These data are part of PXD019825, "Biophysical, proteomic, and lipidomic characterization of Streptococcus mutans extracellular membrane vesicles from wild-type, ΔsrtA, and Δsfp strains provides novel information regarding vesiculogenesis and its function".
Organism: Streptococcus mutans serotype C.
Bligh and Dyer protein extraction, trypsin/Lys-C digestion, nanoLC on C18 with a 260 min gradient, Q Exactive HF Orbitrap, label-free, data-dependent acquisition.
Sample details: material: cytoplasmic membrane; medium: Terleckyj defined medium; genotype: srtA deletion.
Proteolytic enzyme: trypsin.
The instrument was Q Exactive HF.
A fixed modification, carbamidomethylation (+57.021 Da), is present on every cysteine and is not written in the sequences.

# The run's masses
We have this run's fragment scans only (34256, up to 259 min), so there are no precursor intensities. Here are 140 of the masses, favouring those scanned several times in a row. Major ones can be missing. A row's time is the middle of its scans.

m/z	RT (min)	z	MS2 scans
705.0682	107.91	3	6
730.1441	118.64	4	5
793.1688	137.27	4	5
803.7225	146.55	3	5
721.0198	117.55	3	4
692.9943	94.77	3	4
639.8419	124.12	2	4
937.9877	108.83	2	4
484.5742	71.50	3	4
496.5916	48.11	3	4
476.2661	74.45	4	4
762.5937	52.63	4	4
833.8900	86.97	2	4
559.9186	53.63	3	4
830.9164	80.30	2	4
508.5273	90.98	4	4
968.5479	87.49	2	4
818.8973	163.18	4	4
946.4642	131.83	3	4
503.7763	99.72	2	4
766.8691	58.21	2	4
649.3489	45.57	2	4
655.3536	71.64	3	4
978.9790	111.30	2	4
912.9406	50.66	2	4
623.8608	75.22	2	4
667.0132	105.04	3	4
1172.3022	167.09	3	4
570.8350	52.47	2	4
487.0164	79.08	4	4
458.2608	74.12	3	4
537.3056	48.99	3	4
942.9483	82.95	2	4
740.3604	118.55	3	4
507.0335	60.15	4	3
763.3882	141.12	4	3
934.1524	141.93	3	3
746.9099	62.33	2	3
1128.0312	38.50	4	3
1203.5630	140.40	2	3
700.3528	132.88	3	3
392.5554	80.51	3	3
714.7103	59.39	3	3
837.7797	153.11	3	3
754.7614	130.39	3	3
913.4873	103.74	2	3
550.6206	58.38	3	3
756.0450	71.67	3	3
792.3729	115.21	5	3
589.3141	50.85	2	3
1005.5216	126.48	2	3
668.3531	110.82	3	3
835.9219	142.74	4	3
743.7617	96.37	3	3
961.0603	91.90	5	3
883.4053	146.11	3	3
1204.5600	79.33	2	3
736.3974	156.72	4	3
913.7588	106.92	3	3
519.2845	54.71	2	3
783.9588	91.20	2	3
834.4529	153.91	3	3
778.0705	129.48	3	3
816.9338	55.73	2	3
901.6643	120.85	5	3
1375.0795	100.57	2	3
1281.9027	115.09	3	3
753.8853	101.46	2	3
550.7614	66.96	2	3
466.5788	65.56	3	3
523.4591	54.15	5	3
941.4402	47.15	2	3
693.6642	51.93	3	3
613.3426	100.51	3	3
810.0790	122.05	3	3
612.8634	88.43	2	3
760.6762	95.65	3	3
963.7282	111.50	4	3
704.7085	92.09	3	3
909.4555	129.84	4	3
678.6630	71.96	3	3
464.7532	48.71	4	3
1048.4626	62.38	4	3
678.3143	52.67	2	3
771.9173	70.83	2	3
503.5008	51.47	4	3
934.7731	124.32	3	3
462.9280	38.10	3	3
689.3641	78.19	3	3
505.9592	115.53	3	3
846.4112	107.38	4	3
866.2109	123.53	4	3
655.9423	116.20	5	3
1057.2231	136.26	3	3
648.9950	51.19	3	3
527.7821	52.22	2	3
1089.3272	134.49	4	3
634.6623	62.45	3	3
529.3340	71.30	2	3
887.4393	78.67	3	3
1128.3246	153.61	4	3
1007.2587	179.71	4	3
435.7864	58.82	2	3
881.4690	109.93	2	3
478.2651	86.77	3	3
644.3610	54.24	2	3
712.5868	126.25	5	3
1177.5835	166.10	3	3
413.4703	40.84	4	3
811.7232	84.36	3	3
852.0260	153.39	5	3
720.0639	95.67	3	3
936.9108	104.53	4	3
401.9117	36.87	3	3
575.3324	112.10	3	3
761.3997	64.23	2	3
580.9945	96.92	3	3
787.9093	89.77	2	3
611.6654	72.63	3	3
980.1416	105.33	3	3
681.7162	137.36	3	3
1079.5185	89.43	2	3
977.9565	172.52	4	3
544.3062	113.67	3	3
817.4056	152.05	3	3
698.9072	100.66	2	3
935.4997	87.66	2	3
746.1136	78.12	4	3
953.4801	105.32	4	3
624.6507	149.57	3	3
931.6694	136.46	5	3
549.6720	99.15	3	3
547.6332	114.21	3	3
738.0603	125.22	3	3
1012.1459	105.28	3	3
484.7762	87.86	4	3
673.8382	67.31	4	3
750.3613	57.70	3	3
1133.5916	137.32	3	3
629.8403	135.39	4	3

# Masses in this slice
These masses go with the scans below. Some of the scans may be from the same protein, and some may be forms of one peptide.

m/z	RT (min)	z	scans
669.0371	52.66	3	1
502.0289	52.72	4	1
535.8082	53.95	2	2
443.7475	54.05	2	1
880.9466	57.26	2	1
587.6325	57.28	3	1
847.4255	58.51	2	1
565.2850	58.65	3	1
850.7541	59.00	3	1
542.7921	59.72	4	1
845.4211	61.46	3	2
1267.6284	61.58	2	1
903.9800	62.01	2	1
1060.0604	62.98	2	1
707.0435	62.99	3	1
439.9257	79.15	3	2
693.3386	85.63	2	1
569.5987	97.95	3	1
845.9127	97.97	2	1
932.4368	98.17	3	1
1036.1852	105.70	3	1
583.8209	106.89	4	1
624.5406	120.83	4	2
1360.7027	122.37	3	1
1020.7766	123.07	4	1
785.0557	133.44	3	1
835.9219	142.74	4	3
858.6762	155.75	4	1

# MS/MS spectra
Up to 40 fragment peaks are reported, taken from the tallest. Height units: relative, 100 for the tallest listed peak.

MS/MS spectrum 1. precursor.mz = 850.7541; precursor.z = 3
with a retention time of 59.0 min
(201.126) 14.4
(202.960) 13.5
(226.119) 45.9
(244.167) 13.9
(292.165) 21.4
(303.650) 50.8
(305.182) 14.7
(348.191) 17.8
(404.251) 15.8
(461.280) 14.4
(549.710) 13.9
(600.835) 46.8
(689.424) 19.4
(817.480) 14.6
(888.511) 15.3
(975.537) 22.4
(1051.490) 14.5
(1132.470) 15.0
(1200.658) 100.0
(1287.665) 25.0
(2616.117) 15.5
Match: M(ox)TNNTGNTNVSLSPQSAQATIVSAK 0.90
Source protein: DUF4097 family beta strand repeat protein (IGS65_000250, A0AAX1K2D8)
Matched peaks: 201.126 y2-NH3, 226.119 internal-PQ, 305.182 y3, 404.251 y4, 600.835 y12²⁺, 689.424 y7, 817.480 y8, 888.511 y9, 975.537 y10, 1132.470 b11-H2O, 1200.658 y12, 1287.665 y13

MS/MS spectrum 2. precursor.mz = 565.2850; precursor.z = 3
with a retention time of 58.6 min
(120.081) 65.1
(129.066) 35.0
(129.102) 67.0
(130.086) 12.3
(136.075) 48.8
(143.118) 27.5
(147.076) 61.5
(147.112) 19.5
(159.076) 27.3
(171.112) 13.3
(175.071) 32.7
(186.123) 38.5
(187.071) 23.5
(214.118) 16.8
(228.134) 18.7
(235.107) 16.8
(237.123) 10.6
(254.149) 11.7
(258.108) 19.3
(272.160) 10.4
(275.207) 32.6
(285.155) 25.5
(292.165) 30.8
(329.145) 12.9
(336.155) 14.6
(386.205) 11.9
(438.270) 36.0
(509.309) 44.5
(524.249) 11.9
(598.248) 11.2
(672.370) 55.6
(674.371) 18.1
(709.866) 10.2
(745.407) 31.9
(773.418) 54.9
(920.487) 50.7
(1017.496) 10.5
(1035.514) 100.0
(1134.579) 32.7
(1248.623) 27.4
Match: SSTGLNVDFTYAYKK 0.99
Source protein: Oligopeptide ABC transporter, substrate-binding protein OppA (oppA, Q8DW25)
Matched peaks: 120.081 imm. F, 129.102 y1-H2O, 130.086 y1-NH3, 136.075 imm. Y, 143.118 internal-GL-CO, 147.076 a2, 147.112 y1, 159.076 internal-TG, 171.112 internal-GL, 175.071 b2, 186.123 internal-NV-CO, 214.118 internal-NV, 228.134 internal-LN, 235.107 internal-YA, 254.149 internal-TGL-H2O, 258.108 b3-H2O, 272.160 internal-TGL, 275.207 y2, 285.155 internal-GLN, 292.165 internal-YK, 329.145 internal-NVD, 336.155 internal-TYA, 386.205 internal-TGLN, 438.270 y3, 509.309 y4, 672.370 y5, 709.866 y12²⁺, 773.418 y6, 920.487 y7, 1017.496 y8-H2O, 1035.514 y8, 1134.579 y9, 1248.623 y10

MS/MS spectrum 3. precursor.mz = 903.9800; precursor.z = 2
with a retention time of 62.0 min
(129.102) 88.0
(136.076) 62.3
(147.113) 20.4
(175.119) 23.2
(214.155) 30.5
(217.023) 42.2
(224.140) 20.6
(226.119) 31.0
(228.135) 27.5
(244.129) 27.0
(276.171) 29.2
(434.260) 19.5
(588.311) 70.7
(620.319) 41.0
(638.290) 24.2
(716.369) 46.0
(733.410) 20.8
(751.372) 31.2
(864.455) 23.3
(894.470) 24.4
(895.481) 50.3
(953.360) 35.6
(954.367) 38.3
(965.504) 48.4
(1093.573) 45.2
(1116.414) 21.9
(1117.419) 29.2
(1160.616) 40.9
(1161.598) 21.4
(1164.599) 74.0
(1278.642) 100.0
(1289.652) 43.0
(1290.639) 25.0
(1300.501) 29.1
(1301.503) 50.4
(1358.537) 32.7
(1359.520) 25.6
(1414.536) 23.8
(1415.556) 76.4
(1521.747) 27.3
Match: QLFKEGLQEIGETSVK selected as M+1 0.65; else QLFKEGLQ(deam)EIGETSVK 0.20; else anything else 0.15
Source protein: Oligopeptide ABC transporter, substrate-binding protein OppA (oppA, Q8DW25)
Matched peaks (first sequence): 129.102 y1-H2O, 147.113 y1, 214.155 a2, 224.140 b2-H2O, 434.260 y4, 620.319 y6, 733.410 y7, 894.470 precursor-H2O²⁺, 1160.616 y11, 1289.652 y12

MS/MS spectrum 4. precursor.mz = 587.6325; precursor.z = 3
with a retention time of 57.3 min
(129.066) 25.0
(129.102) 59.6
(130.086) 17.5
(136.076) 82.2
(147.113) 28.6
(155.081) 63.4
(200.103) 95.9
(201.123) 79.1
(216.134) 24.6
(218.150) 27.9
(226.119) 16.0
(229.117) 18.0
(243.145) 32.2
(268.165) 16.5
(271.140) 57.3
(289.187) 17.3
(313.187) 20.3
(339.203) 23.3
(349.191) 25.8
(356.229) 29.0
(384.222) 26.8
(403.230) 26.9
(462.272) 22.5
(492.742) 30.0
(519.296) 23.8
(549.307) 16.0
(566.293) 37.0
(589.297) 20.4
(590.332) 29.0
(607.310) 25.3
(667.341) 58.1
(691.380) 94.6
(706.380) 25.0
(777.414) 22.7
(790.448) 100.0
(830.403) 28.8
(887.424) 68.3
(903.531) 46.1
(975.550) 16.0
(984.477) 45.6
Match: DLSKYVAPGYTYNAAK 0.99
Source protein: Oligopeptide ABC transporter, substrate-binding protein OppA (oppA, Q8DW25)
Matched peaks: 129.102 y1-H2O, 130.086 y1-NH3, 136.076 imm. Y, 147.113 y1, 155.081 internal-PG, 201.123 a2, 216.134 internal-SK, 218.150 y2, 226.119 internal-APG, 229.117 b2, 268.165 internal-VAP, 289.187 y3, 403.230 y4, 492.742 y9²⁺, 566.293 y5, 589.297 b5-H2O, 607.310 b5, 667.341 y6, 706.380 b6, 777.414 b7, 830.403 y7, 887.424 y8, 984.477 y9
Apparently also in the isolation window: AGAALVTAGLMAK, charge 2, m/z 587.34; its peaks: 129.066 b2, 200.103 b3, 271.140 b4, 349.191 y3, 384.222 b5, 462.272 y4, 519.296 y5, 590.332 y6, 691.380 y7, 790.448 y8, 903.531 y9

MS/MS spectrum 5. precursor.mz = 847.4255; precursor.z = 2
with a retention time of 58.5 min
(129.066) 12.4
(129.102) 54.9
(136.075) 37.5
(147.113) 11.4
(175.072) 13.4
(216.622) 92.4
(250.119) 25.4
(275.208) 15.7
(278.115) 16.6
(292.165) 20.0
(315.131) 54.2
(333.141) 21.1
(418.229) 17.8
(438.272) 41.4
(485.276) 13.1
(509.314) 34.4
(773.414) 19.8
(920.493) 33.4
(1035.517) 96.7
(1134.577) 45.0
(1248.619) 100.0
The same neutral mass as scan 2, in a different charge state and at about the same time. Recurring here: that scan's y2, y3, y4, y6, y7, y8, y9 and y10.
Match: SSTGLNVDFTYAYKK 0.99
Source protein: Oligopeptide ABC transporter, substrate-binding protein OppA (oppA, Q8DW25)
Matched peaks: 129.102 y1-H2O, 136.075 imm. Y, 147.113 y1, 175.072 b2, 275.208 y2, 292.165 internal-YK, 315.131 b4-H2O, 333.141 b4, 438.272 y3, 509.314 y4, 773.414 y6, 920.493 y7, 1035.517 y8, 1134.577 y9, 1248.619 y10

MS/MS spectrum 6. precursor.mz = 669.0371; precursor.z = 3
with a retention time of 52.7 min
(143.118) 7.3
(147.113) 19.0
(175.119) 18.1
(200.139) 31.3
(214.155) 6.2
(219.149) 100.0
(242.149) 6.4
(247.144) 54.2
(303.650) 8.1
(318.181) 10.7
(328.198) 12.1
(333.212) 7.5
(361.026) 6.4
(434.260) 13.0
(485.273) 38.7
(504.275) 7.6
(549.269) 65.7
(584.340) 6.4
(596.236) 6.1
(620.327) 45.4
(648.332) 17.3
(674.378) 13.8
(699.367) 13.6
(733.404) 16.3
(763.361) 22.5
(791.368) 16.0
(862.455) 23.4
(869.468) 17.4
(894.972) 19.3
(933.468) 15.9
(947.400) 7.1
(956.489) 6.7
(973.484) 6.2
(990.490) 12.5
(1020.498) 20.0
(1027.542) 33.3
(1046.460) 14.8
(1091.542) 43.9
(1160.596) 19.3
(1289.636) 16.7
Match: AKQLFKEGLQEIGETSVK 0.99
Source protein: Oligopeptide ABC transporter, substrate-binding protein OppA (oppA, Q8DW25)
Matched peaks: 147.113 y1, 200.139 b2, 328.198 b3, 333.212 y3, 434.260 y4, 620.327 y6, 733.404 y7, 862.455 y8, 894.972 y16-NH3²⁺, 973.484 y9-NH3, 1160.596 y11, 1289.636 y12

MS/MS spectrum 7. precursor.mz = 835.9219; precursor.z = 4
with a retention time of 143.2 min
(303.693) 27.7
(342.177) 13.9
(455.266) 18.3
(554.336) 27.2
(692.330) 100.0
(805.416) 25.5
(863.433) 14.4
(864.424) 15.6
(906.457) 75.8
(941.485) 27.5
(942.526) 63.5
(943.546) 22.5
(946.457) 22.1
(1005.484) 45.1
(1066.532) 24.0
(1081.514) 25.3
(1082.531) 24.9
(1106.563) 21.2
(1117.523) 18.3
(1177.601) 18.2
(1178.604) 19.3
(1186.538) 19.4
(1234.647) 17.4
Match: unidentified

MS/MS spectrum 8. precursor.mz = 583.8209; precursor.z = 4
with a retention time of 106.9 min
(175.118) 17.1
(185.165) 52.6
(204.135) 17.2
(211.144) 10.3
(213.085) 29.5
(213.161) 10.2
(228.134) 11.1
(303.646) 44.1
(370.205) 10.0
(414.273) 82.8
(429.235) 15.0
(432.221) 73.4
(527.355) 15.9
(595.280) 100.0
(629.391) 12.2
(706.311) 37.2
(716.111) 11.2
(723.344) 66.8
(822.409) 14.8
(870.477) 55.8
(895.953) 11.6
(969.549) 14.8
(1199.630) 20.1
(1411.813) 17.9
Match: unassigned

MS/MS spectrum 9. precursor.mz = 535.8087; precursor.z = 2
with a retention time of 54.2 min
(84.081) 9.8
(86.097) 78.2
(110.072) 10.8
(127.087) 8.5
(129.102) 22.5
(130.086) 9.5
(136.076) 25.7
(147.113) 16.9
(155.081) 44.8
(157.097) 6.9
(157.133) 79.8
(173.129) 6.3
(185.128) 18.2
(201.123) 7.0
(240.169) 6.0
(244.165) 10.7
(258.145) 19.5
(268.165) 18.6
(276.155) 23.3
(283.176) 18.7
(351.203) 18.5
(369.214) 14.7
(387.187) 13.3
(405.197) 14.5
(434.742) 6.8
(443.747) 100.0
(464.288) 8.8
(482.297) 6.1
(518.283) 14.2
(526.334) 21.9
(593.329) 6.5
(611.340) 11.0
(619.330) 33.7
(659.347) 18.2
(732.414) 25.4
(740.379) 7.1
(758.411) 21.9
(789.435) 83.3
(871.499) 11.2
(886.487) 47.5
Match: ALPGLTIEEK 0.99
Source protein: Oligopeptide ABC transporter, substrate-binding protein OppA (oppA, Q8DW25)
Matched peaks: 84.081 imm. K-NH3, 86.097 imm. L/I, 127.087 internal-PG-CO, 129.102 y1-H2O, 130.086 y1-NH3, 147.113 y1, 155.081 internal-PG, 157.133 a2, 185.128 b2, 258.145 y2-H2O, 268.165 internal-LPG, 276.155 y2, 369.214 internal-PGLT, 387.187 y3-H2O, 405.197 y3, 434.742 y8-H2O²⁺, 443.747 y8²⁺, 482.297 internal-PGLTI, 518.283 y4, 611.340 internal-PGLTIE, 619.330 y5, 732.414 y6, 789.435 y7, 886.487 y8

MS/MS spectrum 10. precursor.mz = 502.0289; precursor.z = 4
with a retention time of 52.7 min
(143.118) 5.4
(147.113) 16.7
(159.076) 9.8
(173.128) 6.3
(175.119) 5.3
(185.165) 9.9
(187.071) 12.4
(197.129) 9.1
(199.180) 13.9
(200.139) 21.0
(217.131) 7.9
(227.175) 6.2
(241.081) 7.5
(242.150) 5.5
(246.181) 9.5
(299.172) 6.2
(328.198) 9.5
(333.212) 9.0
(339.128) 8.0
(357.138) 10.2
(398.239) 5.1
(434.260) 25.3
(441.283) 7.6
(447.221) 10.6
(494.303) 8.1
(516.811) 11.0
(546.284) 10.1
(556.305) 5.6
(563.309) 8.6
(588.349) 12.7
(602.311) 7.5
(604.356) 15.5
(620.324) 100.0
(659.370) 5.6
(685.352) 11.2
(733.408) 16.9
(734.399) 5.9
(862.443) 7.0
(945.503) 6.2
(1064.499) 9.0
Same neutral mass as scan 6, at another charge and at about the same time. Shared peaks include scan 6's b2, b3, y1, y3, y4, y6, y7 and y8.
Match: AKQLFKEGLQEIGETSVK 0.99
Source protein: Oligopeptide ABC transporter, substrate-binding protein OppA (oppA, Q8DW25)
Matched peaks: 147.113 y1, 159.076 internal-EG-CO, 187.071 internal-EG, 200.139 b2, 242.150 internal-QL, 246.181 y2, 299.172 internal-GLQ, 328.198 b3, 333.212 y3, 434.260 y4, 441.283 b4, 563.309 y5, 588.349 b5, 602.311 y6-H2O, 620.324 y6, 733.408 y7, 862.443 y8

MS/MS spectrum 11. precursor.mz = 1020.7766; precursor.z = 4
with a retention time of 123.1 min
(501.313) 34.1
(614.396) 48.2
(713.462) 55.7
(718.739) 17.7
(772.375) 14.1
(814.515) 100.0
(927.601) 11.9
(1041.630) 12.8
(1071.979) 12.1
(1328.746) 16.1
Match: VSSDVGNIAIQNSSLSDIDVVDHTGDISAENLTVLNLVR 0.55; else anything else 0.45
Source protein: DUF4097 family beta strand repeat protein (IGS65_000250, A0AAX1K2D8), if the peptide is right
Matched peaks: 501.313 y4, 614.396 y5, 713.462 y6, 772.375 b8, 814.515 y7, 927.601 y8, 1041.630 y9, 1328.746 y12

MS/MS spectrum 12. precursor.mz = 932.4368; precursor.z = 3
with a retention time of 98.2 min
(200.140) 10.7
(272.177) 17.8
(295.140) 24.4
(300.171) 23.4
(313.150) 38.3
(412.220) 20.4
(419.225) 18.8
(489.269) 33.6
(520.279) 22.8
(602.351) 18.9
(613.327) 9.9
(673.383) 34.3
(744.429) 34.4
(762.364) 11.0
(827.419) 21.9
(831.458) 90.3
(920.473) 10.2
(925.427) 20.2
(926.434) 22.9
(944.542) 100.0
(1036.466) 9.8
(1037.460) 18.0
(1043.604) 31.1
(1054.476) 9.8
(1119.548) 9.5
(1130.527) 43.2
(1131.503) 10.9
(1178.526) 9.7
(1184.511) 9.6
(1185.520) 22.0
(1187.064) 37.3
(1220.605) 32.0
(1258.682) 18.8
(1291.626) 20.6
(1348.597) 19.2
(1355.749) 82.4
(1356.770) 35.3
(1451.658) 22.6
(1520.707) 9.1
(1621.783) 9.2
Match: GNKDVVDVFEATTAYMQ(deam)YNQTGTNK 0.50; else GNKDVVDVFEATTAYMQYN(deam)QTGTNK 0.25; else GNKDVVDVFEATTAYMQYNQ(deam)TGTNK 0.10; else anything else 0.15
Source protein: Oligopeptide ABC transporter, substrate-binding protein OppA (oppA, Q8DW25)
Matched peaks (first sequence): 272.177 a3, 300.171 b3, 419.225 y4, 520.279 y5, 613.327 b6, 762.364 y7, 827.419 b8, 925.427 y8, 926.434 precursor-H2O³⁺, 1036.466 y9-H2O, 1037.460 y9-NH3, 1054.476 y9, 1185.520 y10, 1348.597 y11

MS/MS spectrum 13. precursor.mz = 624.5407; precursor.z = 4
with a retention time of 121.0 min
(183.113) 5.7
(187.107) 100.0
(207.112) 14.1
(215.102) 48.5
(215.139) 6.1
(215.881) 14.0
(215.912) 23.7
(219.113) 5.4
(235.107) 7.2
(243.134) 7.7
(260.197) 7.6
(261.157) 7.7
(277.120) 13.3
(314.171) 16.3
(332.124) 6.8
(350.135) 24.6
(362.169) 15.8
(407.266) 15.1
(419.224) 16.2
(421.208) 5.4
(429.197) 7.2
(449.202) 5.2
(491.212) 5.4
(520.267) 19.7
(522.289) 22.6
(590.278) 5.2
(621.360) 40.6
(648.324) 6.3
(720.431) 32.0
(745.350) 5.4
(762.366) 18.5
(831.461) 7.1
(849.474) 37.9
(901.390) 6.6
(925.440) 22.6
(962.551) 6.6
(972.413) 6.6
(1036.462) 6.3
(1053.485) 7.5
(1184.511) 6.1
Match: DVVDVFEATTAYMQYNQTGTNK 0.90
Source protein: Oligopeptide ABC transporter, substrate-binding protein OppA (oppA, Q8DW25)
Matched peaks: 187.107 a2, 207.112 internal-AY-CO, 215.102 b2, 235.107 internal-AY, 261.157 y2, 277.120 internal-FE, 314.171 b3, 362.169 internal-DVF, 419.224 y4, 429.197 b4, 449.202 internal-FEAT, 491.212 internal-DVFE, 520.267 y5, 648.324 y6, 745.350 y7-NH3, 762.366 y7, 925.440 y8, 1036.462 y9-NH3, 1053.485 y9

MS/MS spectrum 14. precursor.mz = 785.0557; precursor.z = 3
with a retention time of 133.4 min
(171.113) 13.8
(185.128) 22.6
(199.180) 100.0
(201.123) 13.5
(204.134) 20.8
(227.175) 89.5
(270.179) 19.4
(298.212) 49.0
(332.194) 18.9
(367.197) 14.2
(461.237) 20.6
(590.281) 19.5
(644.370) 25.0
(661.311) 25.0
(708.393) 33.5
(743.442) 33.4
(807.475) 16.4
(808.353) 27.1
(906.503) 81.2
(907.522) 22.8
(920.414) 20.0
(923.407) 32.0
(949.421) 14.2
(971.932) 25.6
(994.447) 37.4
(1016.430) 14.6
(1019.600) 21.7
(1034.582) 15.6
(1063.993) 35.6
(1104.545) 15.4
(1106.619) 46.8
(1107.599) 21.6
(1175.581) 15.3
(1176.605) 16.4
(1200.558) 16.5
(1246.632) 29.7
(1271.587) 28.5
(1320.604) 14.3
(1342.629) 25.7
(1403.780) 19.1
Match: unassigned

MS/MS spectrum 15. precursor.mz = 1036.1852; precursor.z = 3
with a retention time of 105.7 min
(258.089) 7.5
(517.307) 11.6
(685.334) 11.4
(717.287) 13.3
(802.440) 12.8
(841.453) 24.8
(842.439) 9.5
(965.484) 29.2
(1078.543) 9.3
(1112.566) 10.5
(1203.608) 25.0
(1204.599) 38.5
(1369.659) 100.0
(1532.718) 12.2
Match: EAGATEVHVAIGSPALAYPCFYGIDIQTR 0.90
Source protein: Amidophosphoribosyltransferase (purF, A0AAX1K2K2)
Matched peaks: 258.089 internal-PC, 517.307 y4, 685.334 y11²⁺, 802.440 y7, 965.484 b10, 1078.543 b11, 1112.566 y9, 1204.599 b13-H2O, 1369.659 y11, 1532.718 y12

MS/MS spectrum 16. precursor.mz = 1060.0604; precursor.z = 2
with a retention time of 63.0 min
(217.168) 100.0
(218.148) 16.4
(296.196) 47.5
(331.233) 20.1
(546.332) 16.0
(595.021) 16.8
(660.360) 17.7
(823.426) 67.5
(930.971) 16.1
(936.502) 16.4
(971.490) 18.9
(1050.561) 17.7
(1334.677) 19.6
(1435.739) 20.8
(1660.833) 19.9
Match: ITVQQNTGNLNIYNSQIAK 0.99
Source protein: DUF4097 family beta strand repeat protein (IGS65_000250, A0AAX1K2D8)
Matched peaks: 218.148 y2, 296.196 b3-H2O, 331.233 y3, 546.332 y5, 660.360 y6, 823.426 y7, 936.502 y8, 1050.561 y9, 1334.677 y12, 1435.739 y13, 1660.833 b15

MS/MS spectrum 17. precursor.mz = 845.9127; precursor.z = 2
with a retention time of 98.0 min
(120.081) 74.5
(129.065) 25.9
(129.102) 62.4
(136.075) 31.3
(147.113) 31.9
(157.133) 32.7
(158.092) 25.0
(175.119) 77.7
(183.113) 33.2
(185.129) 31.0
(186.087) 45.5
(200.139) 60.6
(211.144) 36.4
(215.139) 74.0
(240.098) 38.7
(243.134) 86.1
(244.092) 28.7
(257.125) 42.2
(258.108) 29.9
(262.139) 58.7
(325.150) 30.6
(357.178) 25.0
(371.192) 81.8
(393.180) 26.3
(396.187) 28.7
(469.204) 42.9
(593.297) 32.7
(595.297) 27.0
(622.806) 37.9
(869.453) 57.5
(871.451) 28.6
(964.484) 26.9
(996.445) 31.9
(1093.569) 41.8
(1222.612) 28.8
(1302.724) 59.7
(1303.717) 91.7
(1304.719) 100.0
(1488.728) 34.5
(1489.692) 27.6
Match: ALFDEANVNPIYFR, carrying a sodium ion in place of a proton (+21.982 Da) at an undetermined site 0.40; else anything else 0.60
Source protein: Oligopeptide ABC transporter, substrate-binding protein OppA (oppA, Q8DW25), if the peptide is right
Matched peaks: 120.081 imm. F, 136.075 imm. Y, 157.133 a2, 158.092 y1-NH3, 175.119 y1, 185.129 b2, 469.204 b4, 996.445 b9, 1093.569 y9, 1222.612 y10, 1489.692 y12-NH3

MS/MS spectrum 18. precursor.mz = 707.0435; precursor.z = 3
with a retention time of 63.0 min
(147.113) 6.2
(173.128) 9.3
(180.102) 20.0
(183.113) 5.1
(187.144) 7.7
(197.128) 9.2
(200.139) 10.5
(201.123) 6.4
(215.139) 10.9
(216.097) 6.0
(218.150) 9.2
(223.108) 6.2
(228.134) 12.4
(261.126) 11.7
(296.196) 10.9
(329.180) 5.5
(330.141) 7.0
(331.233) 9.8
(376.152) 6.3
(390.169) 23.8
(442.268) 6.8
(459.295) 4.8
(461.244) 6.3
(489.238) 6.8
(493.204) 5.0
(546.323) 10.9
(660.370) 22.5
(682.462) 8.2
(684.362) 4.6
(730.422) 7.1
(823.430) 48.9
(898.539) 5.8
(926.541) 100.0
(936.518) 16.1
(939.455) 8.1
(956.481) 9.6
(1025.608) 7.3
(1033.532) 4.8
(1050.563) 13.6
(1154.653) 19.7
Same neutral mass as scan 16, at another charge and at about the same time. The peaks in common include scan 16's y2, y3, y5, y6, y7, y8 and y9.
Match: ITVQQNTGNLNIYNSQIAK 0.99
Source protein: DUF4097 family beta strand repeat protein (IGS65_000250, A0AAX1K2D8)
Matched peaks: 147.113 y1, 187.144 a2, 197.128 b2-H2O, 200.139 y2-H2O, 201.123 y2-NH3, 215.139 b2, 216.097 internal-NT, 218.150 y2, 228.134 internal-VQ, 296.196 b3-H2O, 329.180 internal-TVQ, 330.141 internal-NSQ, 331.233 y3, 442.268 b4, 459.295 y4, 493.204 internal-YNSQ, 546.323 y5, 660.370 y6, 684.362 b6, 823.430 y7, 936.518 y8, 939.455 b9-NH3, 956.481 b9, 1033.532 y9-NH3, 1050.563 y9

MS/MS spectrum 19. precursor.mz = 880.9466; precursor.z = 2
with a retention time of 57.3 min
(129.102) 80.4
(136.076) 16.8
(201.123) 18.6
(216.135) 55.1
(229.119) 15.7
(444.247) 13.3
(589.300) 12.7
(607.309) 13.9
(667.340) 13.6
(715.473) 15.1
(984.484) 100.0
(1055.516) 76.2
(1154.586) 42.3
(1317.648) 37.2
Same neutral mass as scan 4, at another charge and at about the same time. The peaks in common include that scan's b2, b5, y6 and y9.
Match: DLSKYVAPGYTYNAAK 0.90
Source protein: Oligopeptide ABC transporter, substrate-binding protein OppA (oppA, Q8DW25)
Matched peaks: 129.102 y1-H2O, 136.076 imm. Y, 201.123 a2, 216.135 internal-SK, 229.119 b2, 444.247 b4, 589.300 b5-H2O, 607.309 b5, 667.340 y6, 984.484 y9, 1055.516 y10, 1154.586 y11, 1317.648 y12

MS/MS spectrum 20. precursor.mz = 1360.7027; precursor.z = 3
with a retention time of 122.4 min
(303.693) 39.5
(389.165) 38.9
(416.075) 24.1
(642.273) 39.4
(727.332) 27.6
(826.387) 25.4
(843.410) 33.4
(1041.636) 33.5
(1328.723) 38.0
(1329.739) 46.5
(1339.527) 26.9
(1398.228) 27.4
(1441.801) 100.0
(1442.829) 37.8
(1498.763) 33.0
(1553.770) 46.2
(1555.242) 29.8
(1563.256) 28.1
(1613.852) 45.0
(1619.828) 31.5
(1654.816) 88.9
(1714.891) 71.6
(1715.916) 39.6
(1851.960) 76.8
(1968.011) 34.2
Match: VSSDVGNIAIQNSSLSDIDVVDHTGDISAENLTVLNLVR 0.60; else anything else 0.40
Source protein: DUF4097 family beta strand repeat protein (IGS65_000250, A0AAX1K2D8), if the peptide is right
Matched peaks: 389.165 b4, 642.273 b7-NH3, 826.387 b9-NH3, 843.410 b9, 1041.636 y9, 1398.228 y26²⁺, 1498.763 y28²⁺, 1553.770 y29-H2O²⁺, 1851.960 y17

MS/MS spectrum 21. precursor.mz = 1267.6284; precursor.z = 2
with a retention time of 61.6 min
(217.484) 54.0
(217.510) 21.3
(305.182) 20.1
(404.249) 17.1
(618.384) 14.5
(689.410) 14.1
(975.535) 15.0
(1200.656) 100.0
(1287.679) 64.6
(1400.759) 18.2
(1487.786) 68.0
Relative to scan 1, this peptide measures about 16.00 Da lighter. Recurring here: that scan's y3, y4, y7, y10, y12 and y13.
Match: MTNNTGNTNVSLSPQSAQATIVSAK 0.90
Source protein: DUF4097 family beta strand repeat protein (IGS65_000250, A0AAX1K2D8)
Matched peaks: 305.182 y3, 404.249 y4, 618.384 y6, 689.410 y7, 975.535 y10, 1200.656 y12, 1287.679 y13, 1400.759 y14, 1487.786 y15

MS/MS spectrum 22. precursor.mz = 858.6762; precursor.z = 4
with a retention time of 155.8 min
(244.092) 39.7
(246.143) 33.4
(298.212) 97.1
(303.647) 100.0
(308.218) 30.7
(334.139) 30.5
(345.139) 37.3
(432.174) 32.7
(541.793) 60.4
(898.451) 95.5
Match: ILAIEDQDLAAALADFAEEQGKIAEESTNELN 0.60; else anything else 0.40
Source protein: N5-carboxyaminoimidazole ribonucleotide mutase (purE, A0AAX1K792), if the peptide is right
Matched peaks: 244.092 internal-DQ, 246.143 y2, 298.212 b3, 334.139 internal-ADF, 345.139 internal-TNE, 432.174 internal-ESTN, 898.451 b8

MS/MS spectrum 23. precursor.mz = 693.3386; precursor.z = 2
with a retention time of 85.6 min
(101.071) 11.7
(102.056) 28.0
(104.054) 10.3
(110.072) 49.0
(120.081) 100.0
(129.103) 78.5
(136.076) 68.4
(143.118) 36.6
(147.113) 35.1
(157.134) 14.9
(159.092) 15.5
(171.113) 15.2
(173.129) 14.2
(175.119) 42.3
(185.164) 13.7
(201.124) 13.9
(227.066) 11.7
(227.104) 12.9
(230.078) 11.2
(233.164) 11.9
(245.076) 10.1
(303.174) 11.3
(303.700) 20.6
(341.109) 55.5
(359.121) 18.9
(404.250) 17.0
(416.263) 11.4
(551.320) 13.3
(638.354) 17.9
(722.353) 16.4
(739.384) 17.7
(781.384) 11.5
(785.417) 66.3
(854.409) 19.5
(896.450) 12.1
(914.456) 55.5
Match: EDNLEFSFSGLK 0.90
Source protein: tRNA N6-adenosine threonylcarbamoyltransferase (tsaD, Q8DVT0)
Matched peaks: 102.056 a1, 120.081 imm. F, 129.103 y1-H2O, 143.118 internal-GL-CO, 147.113 y1, 171.113 internal-GL, 227.066 b2-H2O, 230.078 internal-DN, 245.076 b2, 341.109 b3-H2O, 359.121 b3, 404.250 y4, 551.320 y5, 638.354 y6, 785.417 y7, 896.450 y8-H2O, 914.456 y8

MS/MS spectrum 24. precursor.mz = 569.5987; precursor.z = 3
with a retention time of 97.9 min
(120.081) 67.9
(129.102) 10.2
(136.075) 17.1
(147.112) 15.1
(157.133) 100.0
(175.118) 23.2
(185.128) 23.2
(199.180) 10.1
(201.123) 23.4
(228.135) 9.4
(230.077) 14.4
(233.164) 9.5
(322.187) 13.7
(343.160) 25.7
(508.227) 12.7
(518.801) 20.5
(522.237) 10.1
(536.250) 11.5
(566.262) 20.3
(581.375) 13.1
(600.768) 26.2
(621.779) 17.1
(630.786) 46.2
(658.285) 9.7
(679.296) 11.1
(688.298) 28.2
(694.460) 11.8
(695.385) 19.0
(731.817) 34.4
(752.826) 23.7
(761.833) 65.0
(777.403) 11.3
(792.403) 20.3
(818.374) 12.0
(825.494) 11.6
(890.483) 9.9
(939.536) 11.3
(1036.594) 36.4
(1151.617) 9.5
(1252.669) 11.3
Match: ALFDEANVNPIYFR, carrying a calcium ion in place of two protons (+37.947 Da) at an undetermined site 0.90
Source protein: Oligopeptide ABC transporter, substrate-binding protein OppA (oppA, Q8DW25)
Matched peaks: 120.081 imm. F, 136.075 imm. Y, 157.133 a2, 175.118 y1, 185.128 b2, 322.187 y2, 508.227 y12³⁺, 621.779 y10-H2O²⁺, 630.786 y10²⁺, 679.296 y11-H2O²⁺, 688.298 y11²⁺, 695.385 y5, 752.826 y12-H2O²⁺, 761.833 y12²⁺, 792.403 y6-NH3, 818.374 y13²⁺

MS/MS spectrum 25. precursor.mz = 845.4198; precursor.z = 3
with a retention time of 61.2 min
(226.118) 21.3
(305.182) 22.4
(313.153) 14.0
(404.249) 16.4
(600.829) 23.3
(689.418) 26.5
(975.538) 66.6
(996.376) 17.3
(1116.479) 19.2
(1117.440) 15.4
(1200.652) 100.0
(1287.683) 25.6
The same neutral mass as scan 21, at another charge and at about the same time. The peaks in common include scan 21's y3, y4, y7, y10, y12 and y13.
Match: MTNNTGNTNVSLSPQSAQATIVSAK 0.90
Source protein: DUF4097 family beta strand repeat protein (IGS65_000250, A0AAX1K2D8)
Matched peaks: 226.118 internal-PQ, 305.182 y3, 404.249 y4, 600.829 y12²⁺, 689.418 y7, 975.538 y10, 1116.479 b11-H2O, 1117.440 b11-NH3, 1200.652 y12, 1287.683 y13

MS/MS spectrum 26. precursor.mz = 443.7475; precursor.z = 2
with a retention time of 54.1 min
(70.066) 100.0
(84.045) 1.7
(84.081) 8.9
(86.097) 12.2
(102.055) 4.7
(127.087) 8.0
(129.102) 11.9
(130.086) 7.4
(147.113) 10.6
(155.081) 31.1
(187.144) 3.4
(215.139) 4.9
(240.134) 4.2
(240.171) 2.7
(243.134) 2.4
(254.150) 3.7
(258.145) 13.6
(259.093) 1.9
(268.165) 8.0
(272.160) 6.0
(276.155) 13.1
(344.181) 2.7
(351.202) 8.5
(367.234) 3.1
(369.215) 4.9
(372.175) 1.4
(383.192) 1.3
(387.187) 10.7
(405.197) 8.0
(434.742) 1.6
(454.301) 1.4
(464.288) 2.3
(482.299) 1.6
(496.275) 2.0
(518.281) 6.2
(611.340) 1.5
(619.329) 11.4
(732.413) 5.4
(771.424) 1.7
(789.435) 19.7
Compared with scan 9, this peptide measures about 184.12 Da lighter. The peaks in common include that scan's y1, y2, y3, y4, y5, y6 and y7.
Match: PGLTIEEK 0.99
Source protein: Oligopeptide ABC transporter, substrate-binding protein OppA (oppA, Q8DW25)
Matched peaks: 70.066 imm. P, 84.045 imm. E-H2O, 84.081 imm. K-NH3, 86.097 imm. L/I, 102.055 imm. E, 127.087 a2, 129.102 y1-H2O, 130.086 y1-NH3, 147.113 y1, 155.081 b2, 187.144 internal-LT-CO, 215.139 internal-LT, 240.171 a3, 243.134 internal-IE, 254.150 internal-GLT-H2O, 258.145 y2-H2O, 259.093 internal-EE, 268.165 b3, 272.160 internal-GLT, 276.155 y2, 344.181 internal-TIE, 351.202 b4-H2O, 369.215 b4, 372.175 internal-IEE, 387.187 y3-H2O, 405.197 y3, 434.742 precursor-H2O²⁺, 454.301 a5, 464.288 b5-H2O, 482.299 b5, 518.281 y4, 611.340 b6, 619.329 y5, 732.413 y6, 771.424 y7-H2O, 789.435 y7

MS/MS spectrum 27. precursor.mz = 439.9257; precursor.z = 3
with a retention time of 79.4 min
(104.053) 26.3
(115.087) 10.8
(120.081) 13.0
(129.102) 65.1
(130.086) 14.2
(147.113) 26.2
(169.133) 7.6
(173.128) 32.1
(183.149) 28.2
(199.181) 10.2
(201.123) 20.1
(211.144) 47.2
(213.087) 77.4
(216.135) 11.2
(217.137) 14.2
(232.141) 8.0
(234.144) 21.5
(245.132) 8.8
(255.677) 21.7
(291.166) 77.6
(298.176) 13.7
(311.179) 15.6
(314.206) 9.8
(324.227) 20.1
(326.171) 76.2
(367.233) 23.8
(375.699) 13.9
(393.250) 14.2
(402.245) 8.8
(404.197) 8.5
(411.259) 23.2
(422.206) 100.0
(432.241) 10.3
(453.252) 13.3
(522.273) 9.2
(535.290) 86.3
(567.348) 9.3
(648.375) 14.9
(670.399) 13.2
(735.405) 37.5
Match: MKPLISIIMGSK 0.99
Source protein: N5-carboxyaminoimidazole ribonucleotide mutase (purE, A0AAX1K792)
Matched peaks: 104.053 imm. M, 129.102 y1-H2O, 130.086 y1-NH3, 147.113 y1, 173.128 internal-IS-CO, 183.149 internal-PL-CO, 201.123 internal-IS, 211.144 internal-PL, 216.135 y2-H2O, 217.137 internal-IM-CO, 234.144 y2, 245.132 internal-IM, 291.166 y3, 314.206 internal-LIS, 324.227 internal-PLI, 404.197 y4-H2O, 411.259 internal-PLIS, 422.206 y4, 453.252 b4-NH3, 535.290 y5, 648.375 y6, 670.399 b6, 735.405 y7

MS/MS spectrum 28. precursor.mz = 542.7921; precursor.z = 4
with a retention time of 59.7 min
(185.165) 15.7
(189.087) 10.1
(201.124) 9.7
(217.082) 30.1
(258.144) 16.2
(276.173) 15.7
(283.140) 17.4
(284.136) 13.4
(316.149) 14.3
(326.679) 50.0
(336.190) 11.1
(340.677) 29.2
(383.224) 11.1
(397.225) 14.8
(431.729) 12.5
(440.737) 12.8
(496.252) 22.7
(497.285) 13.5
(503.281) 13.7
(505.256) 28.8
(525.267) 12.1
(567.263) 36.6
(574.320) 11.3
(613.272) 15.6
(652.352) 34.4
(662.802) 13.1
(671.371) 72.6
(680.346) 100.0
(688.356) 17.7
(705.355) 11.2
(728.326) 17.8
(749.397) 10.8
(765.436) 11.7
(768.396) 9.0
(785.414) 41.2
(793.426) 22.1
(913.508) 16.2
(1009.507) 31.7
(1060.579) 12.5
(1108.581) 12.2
Match: HRDTGLISEVFKNPANLEK 0.99
Source protein: Amidophosphoribosyltransferase (purF, A0AAX1K2K2)
Matched peaks: 189.087 internal-DT-CO, 201.124 internal-IS, 217.082 internal-DT, 258.144 y2-H2O, 283.140 internal-NPA, 284.136 b5²⁺, 316.149 internal-SEV, 336.190 y6²⁺, 340.677 b6²⁺, 431.729 b8-H2O²⁺, 440.737 b8²⁺, 496.252 b9-H2O²⁺, 503.281 y4, 505.256 b9²⁺, 525.267 internal-PANLE, 567.263 b5, 574.320 y5, 652.352 a6, 671.371 y6, 680.346 b6, 688.356 y12²⁺, 749.397 b13²⁺, 765.436 a7, 768.396 y7-NH3, 785.414 y7, 793.426 b7, 913.508 y8, 1009.507 b9, 1060.579 y9, 1108.581 b10

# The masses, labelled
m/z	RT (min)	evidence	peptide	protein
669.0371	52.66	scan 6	AKQLFKEGLQEIGETSVK	oppA
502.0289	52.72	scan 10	AKQLFKEGLQEIGETSVK	oppA
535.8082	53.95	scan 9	ALPGLTIEEK	oppA
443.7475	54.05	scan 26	PGLTIEEK	oppA
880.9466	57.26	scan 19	DLSKYVAPGYTYNAAK	oppA
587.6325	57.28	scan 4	DLSKYVAPGYTYNAAK	oppA
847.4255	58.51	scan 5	SSTGLNVDFTYAYKK	oppA
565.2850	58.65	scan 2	SSTGLNVDFTYAYKK	oppA
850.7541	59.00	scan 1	M(ox)TNNTGNTNVSLSPQSAQATIVSAK	DUF4097 family beta strand repeat protein (A0AAX1K2D8)
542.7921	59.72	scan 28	HRDTGLISEVFKNPANLEK	purF
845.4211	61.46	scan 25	MTNNTGNTNVSLSPQSAQATIVSAK	DUF4097 family beta strand repeat protein (A0AAX1K2D8)
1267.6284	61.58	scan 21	MTNNTGNTNVSLSPQSAQATIVSAK	DUF4097 family beta strand repeat protein (A0AAX1K2D8)
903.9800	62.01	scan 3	QLFKEGLQEIGETSVK selected as M+1 (uncertain)	oppA
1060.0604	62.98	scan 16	ITVQQNTGNLNIYNSQIAK	DUF4097 family beta strand repeat protein (A0AAX1K2D8)
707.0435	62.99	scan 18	ITVQQNTGNLNIYNSQIAK	DUF4097 family beta strand repeat protein (A0AAX1K2D8)
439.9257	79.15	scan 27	MKPLISIIMGSK	purE
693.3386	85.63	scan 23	EDNLEFSFSGLK	tsaD
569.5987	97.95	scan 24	ALFDEANVNPIYFR with a calcium ion in place of two protons (+37.947 Da) (unlocalised)	oppA
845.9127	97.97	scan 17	ALFDEANVNPIYFR with a sodium ion in place of a proton (+21.982 Da) (unlocalised) (only a guess)	oppA, if the peptide is right
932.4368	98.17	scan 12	GNKDVVDVFEATTAYMQ(deam)YNQTGTNK (site uncertain)	oppA
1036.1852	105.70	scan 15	EAGATEVHVAIGSPALAYPCFYGIDIQTR	purF
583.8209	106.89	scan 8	unknown	-
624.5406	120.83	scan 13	DVVDVFEATTAYMQYNQTGTNK	oppA
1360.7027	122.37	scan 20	VSSDVGNIAIQNSSLSDIDVVDHTGDISAENLTVLNLVR (uncertain)	DUF4097 family beta strand repeat protein (A0AAX1K2D8), if the peptide is right
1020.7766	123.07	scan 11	VSSDVGNIAIQNSSLSDIDVVDHTGDISAENLTVLNLVR (uncertain)	DUF4097 family beta strand repeat protein (A0AAX1K2D8), if the peptide is right
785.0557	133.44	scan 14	unknown	-
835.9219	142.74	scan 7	unknown	-
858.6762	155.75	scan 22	ILAIEDQDLAAALADFAEEQGKIAEESTNELN (uncertain)	purE, if the peptide is right

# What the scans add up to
- Scans 1, 16, 18, 21 and 25: 2 peptides of DUF4097 family beta strand repeat protein (IGS65_000250, A0AAX1K2D8). These scans cover residues 157-175 and 217-241 of its 275 residues. Scans 11 and 20 may belong here too.
- Scans 2, 3, 4, 5, 6, 9, 10, 12, 13, 19, 24 and 26: 9 peptides of Oligopeptide ABC transporter, substrate-binding protein OppA (oppA, Q8DW25). These scans cover residues 286-310, 357-390, 416-425, 506-519 and 535-549 of its 549 residues. Scan 17 may belong here too.
- Scans 15 and 28: 2 peptides of Amidophosphoribosyltransferase (purF, A0AAX1K2K2). These scans cover residues 55-73 and 375-403 of its 479 residues.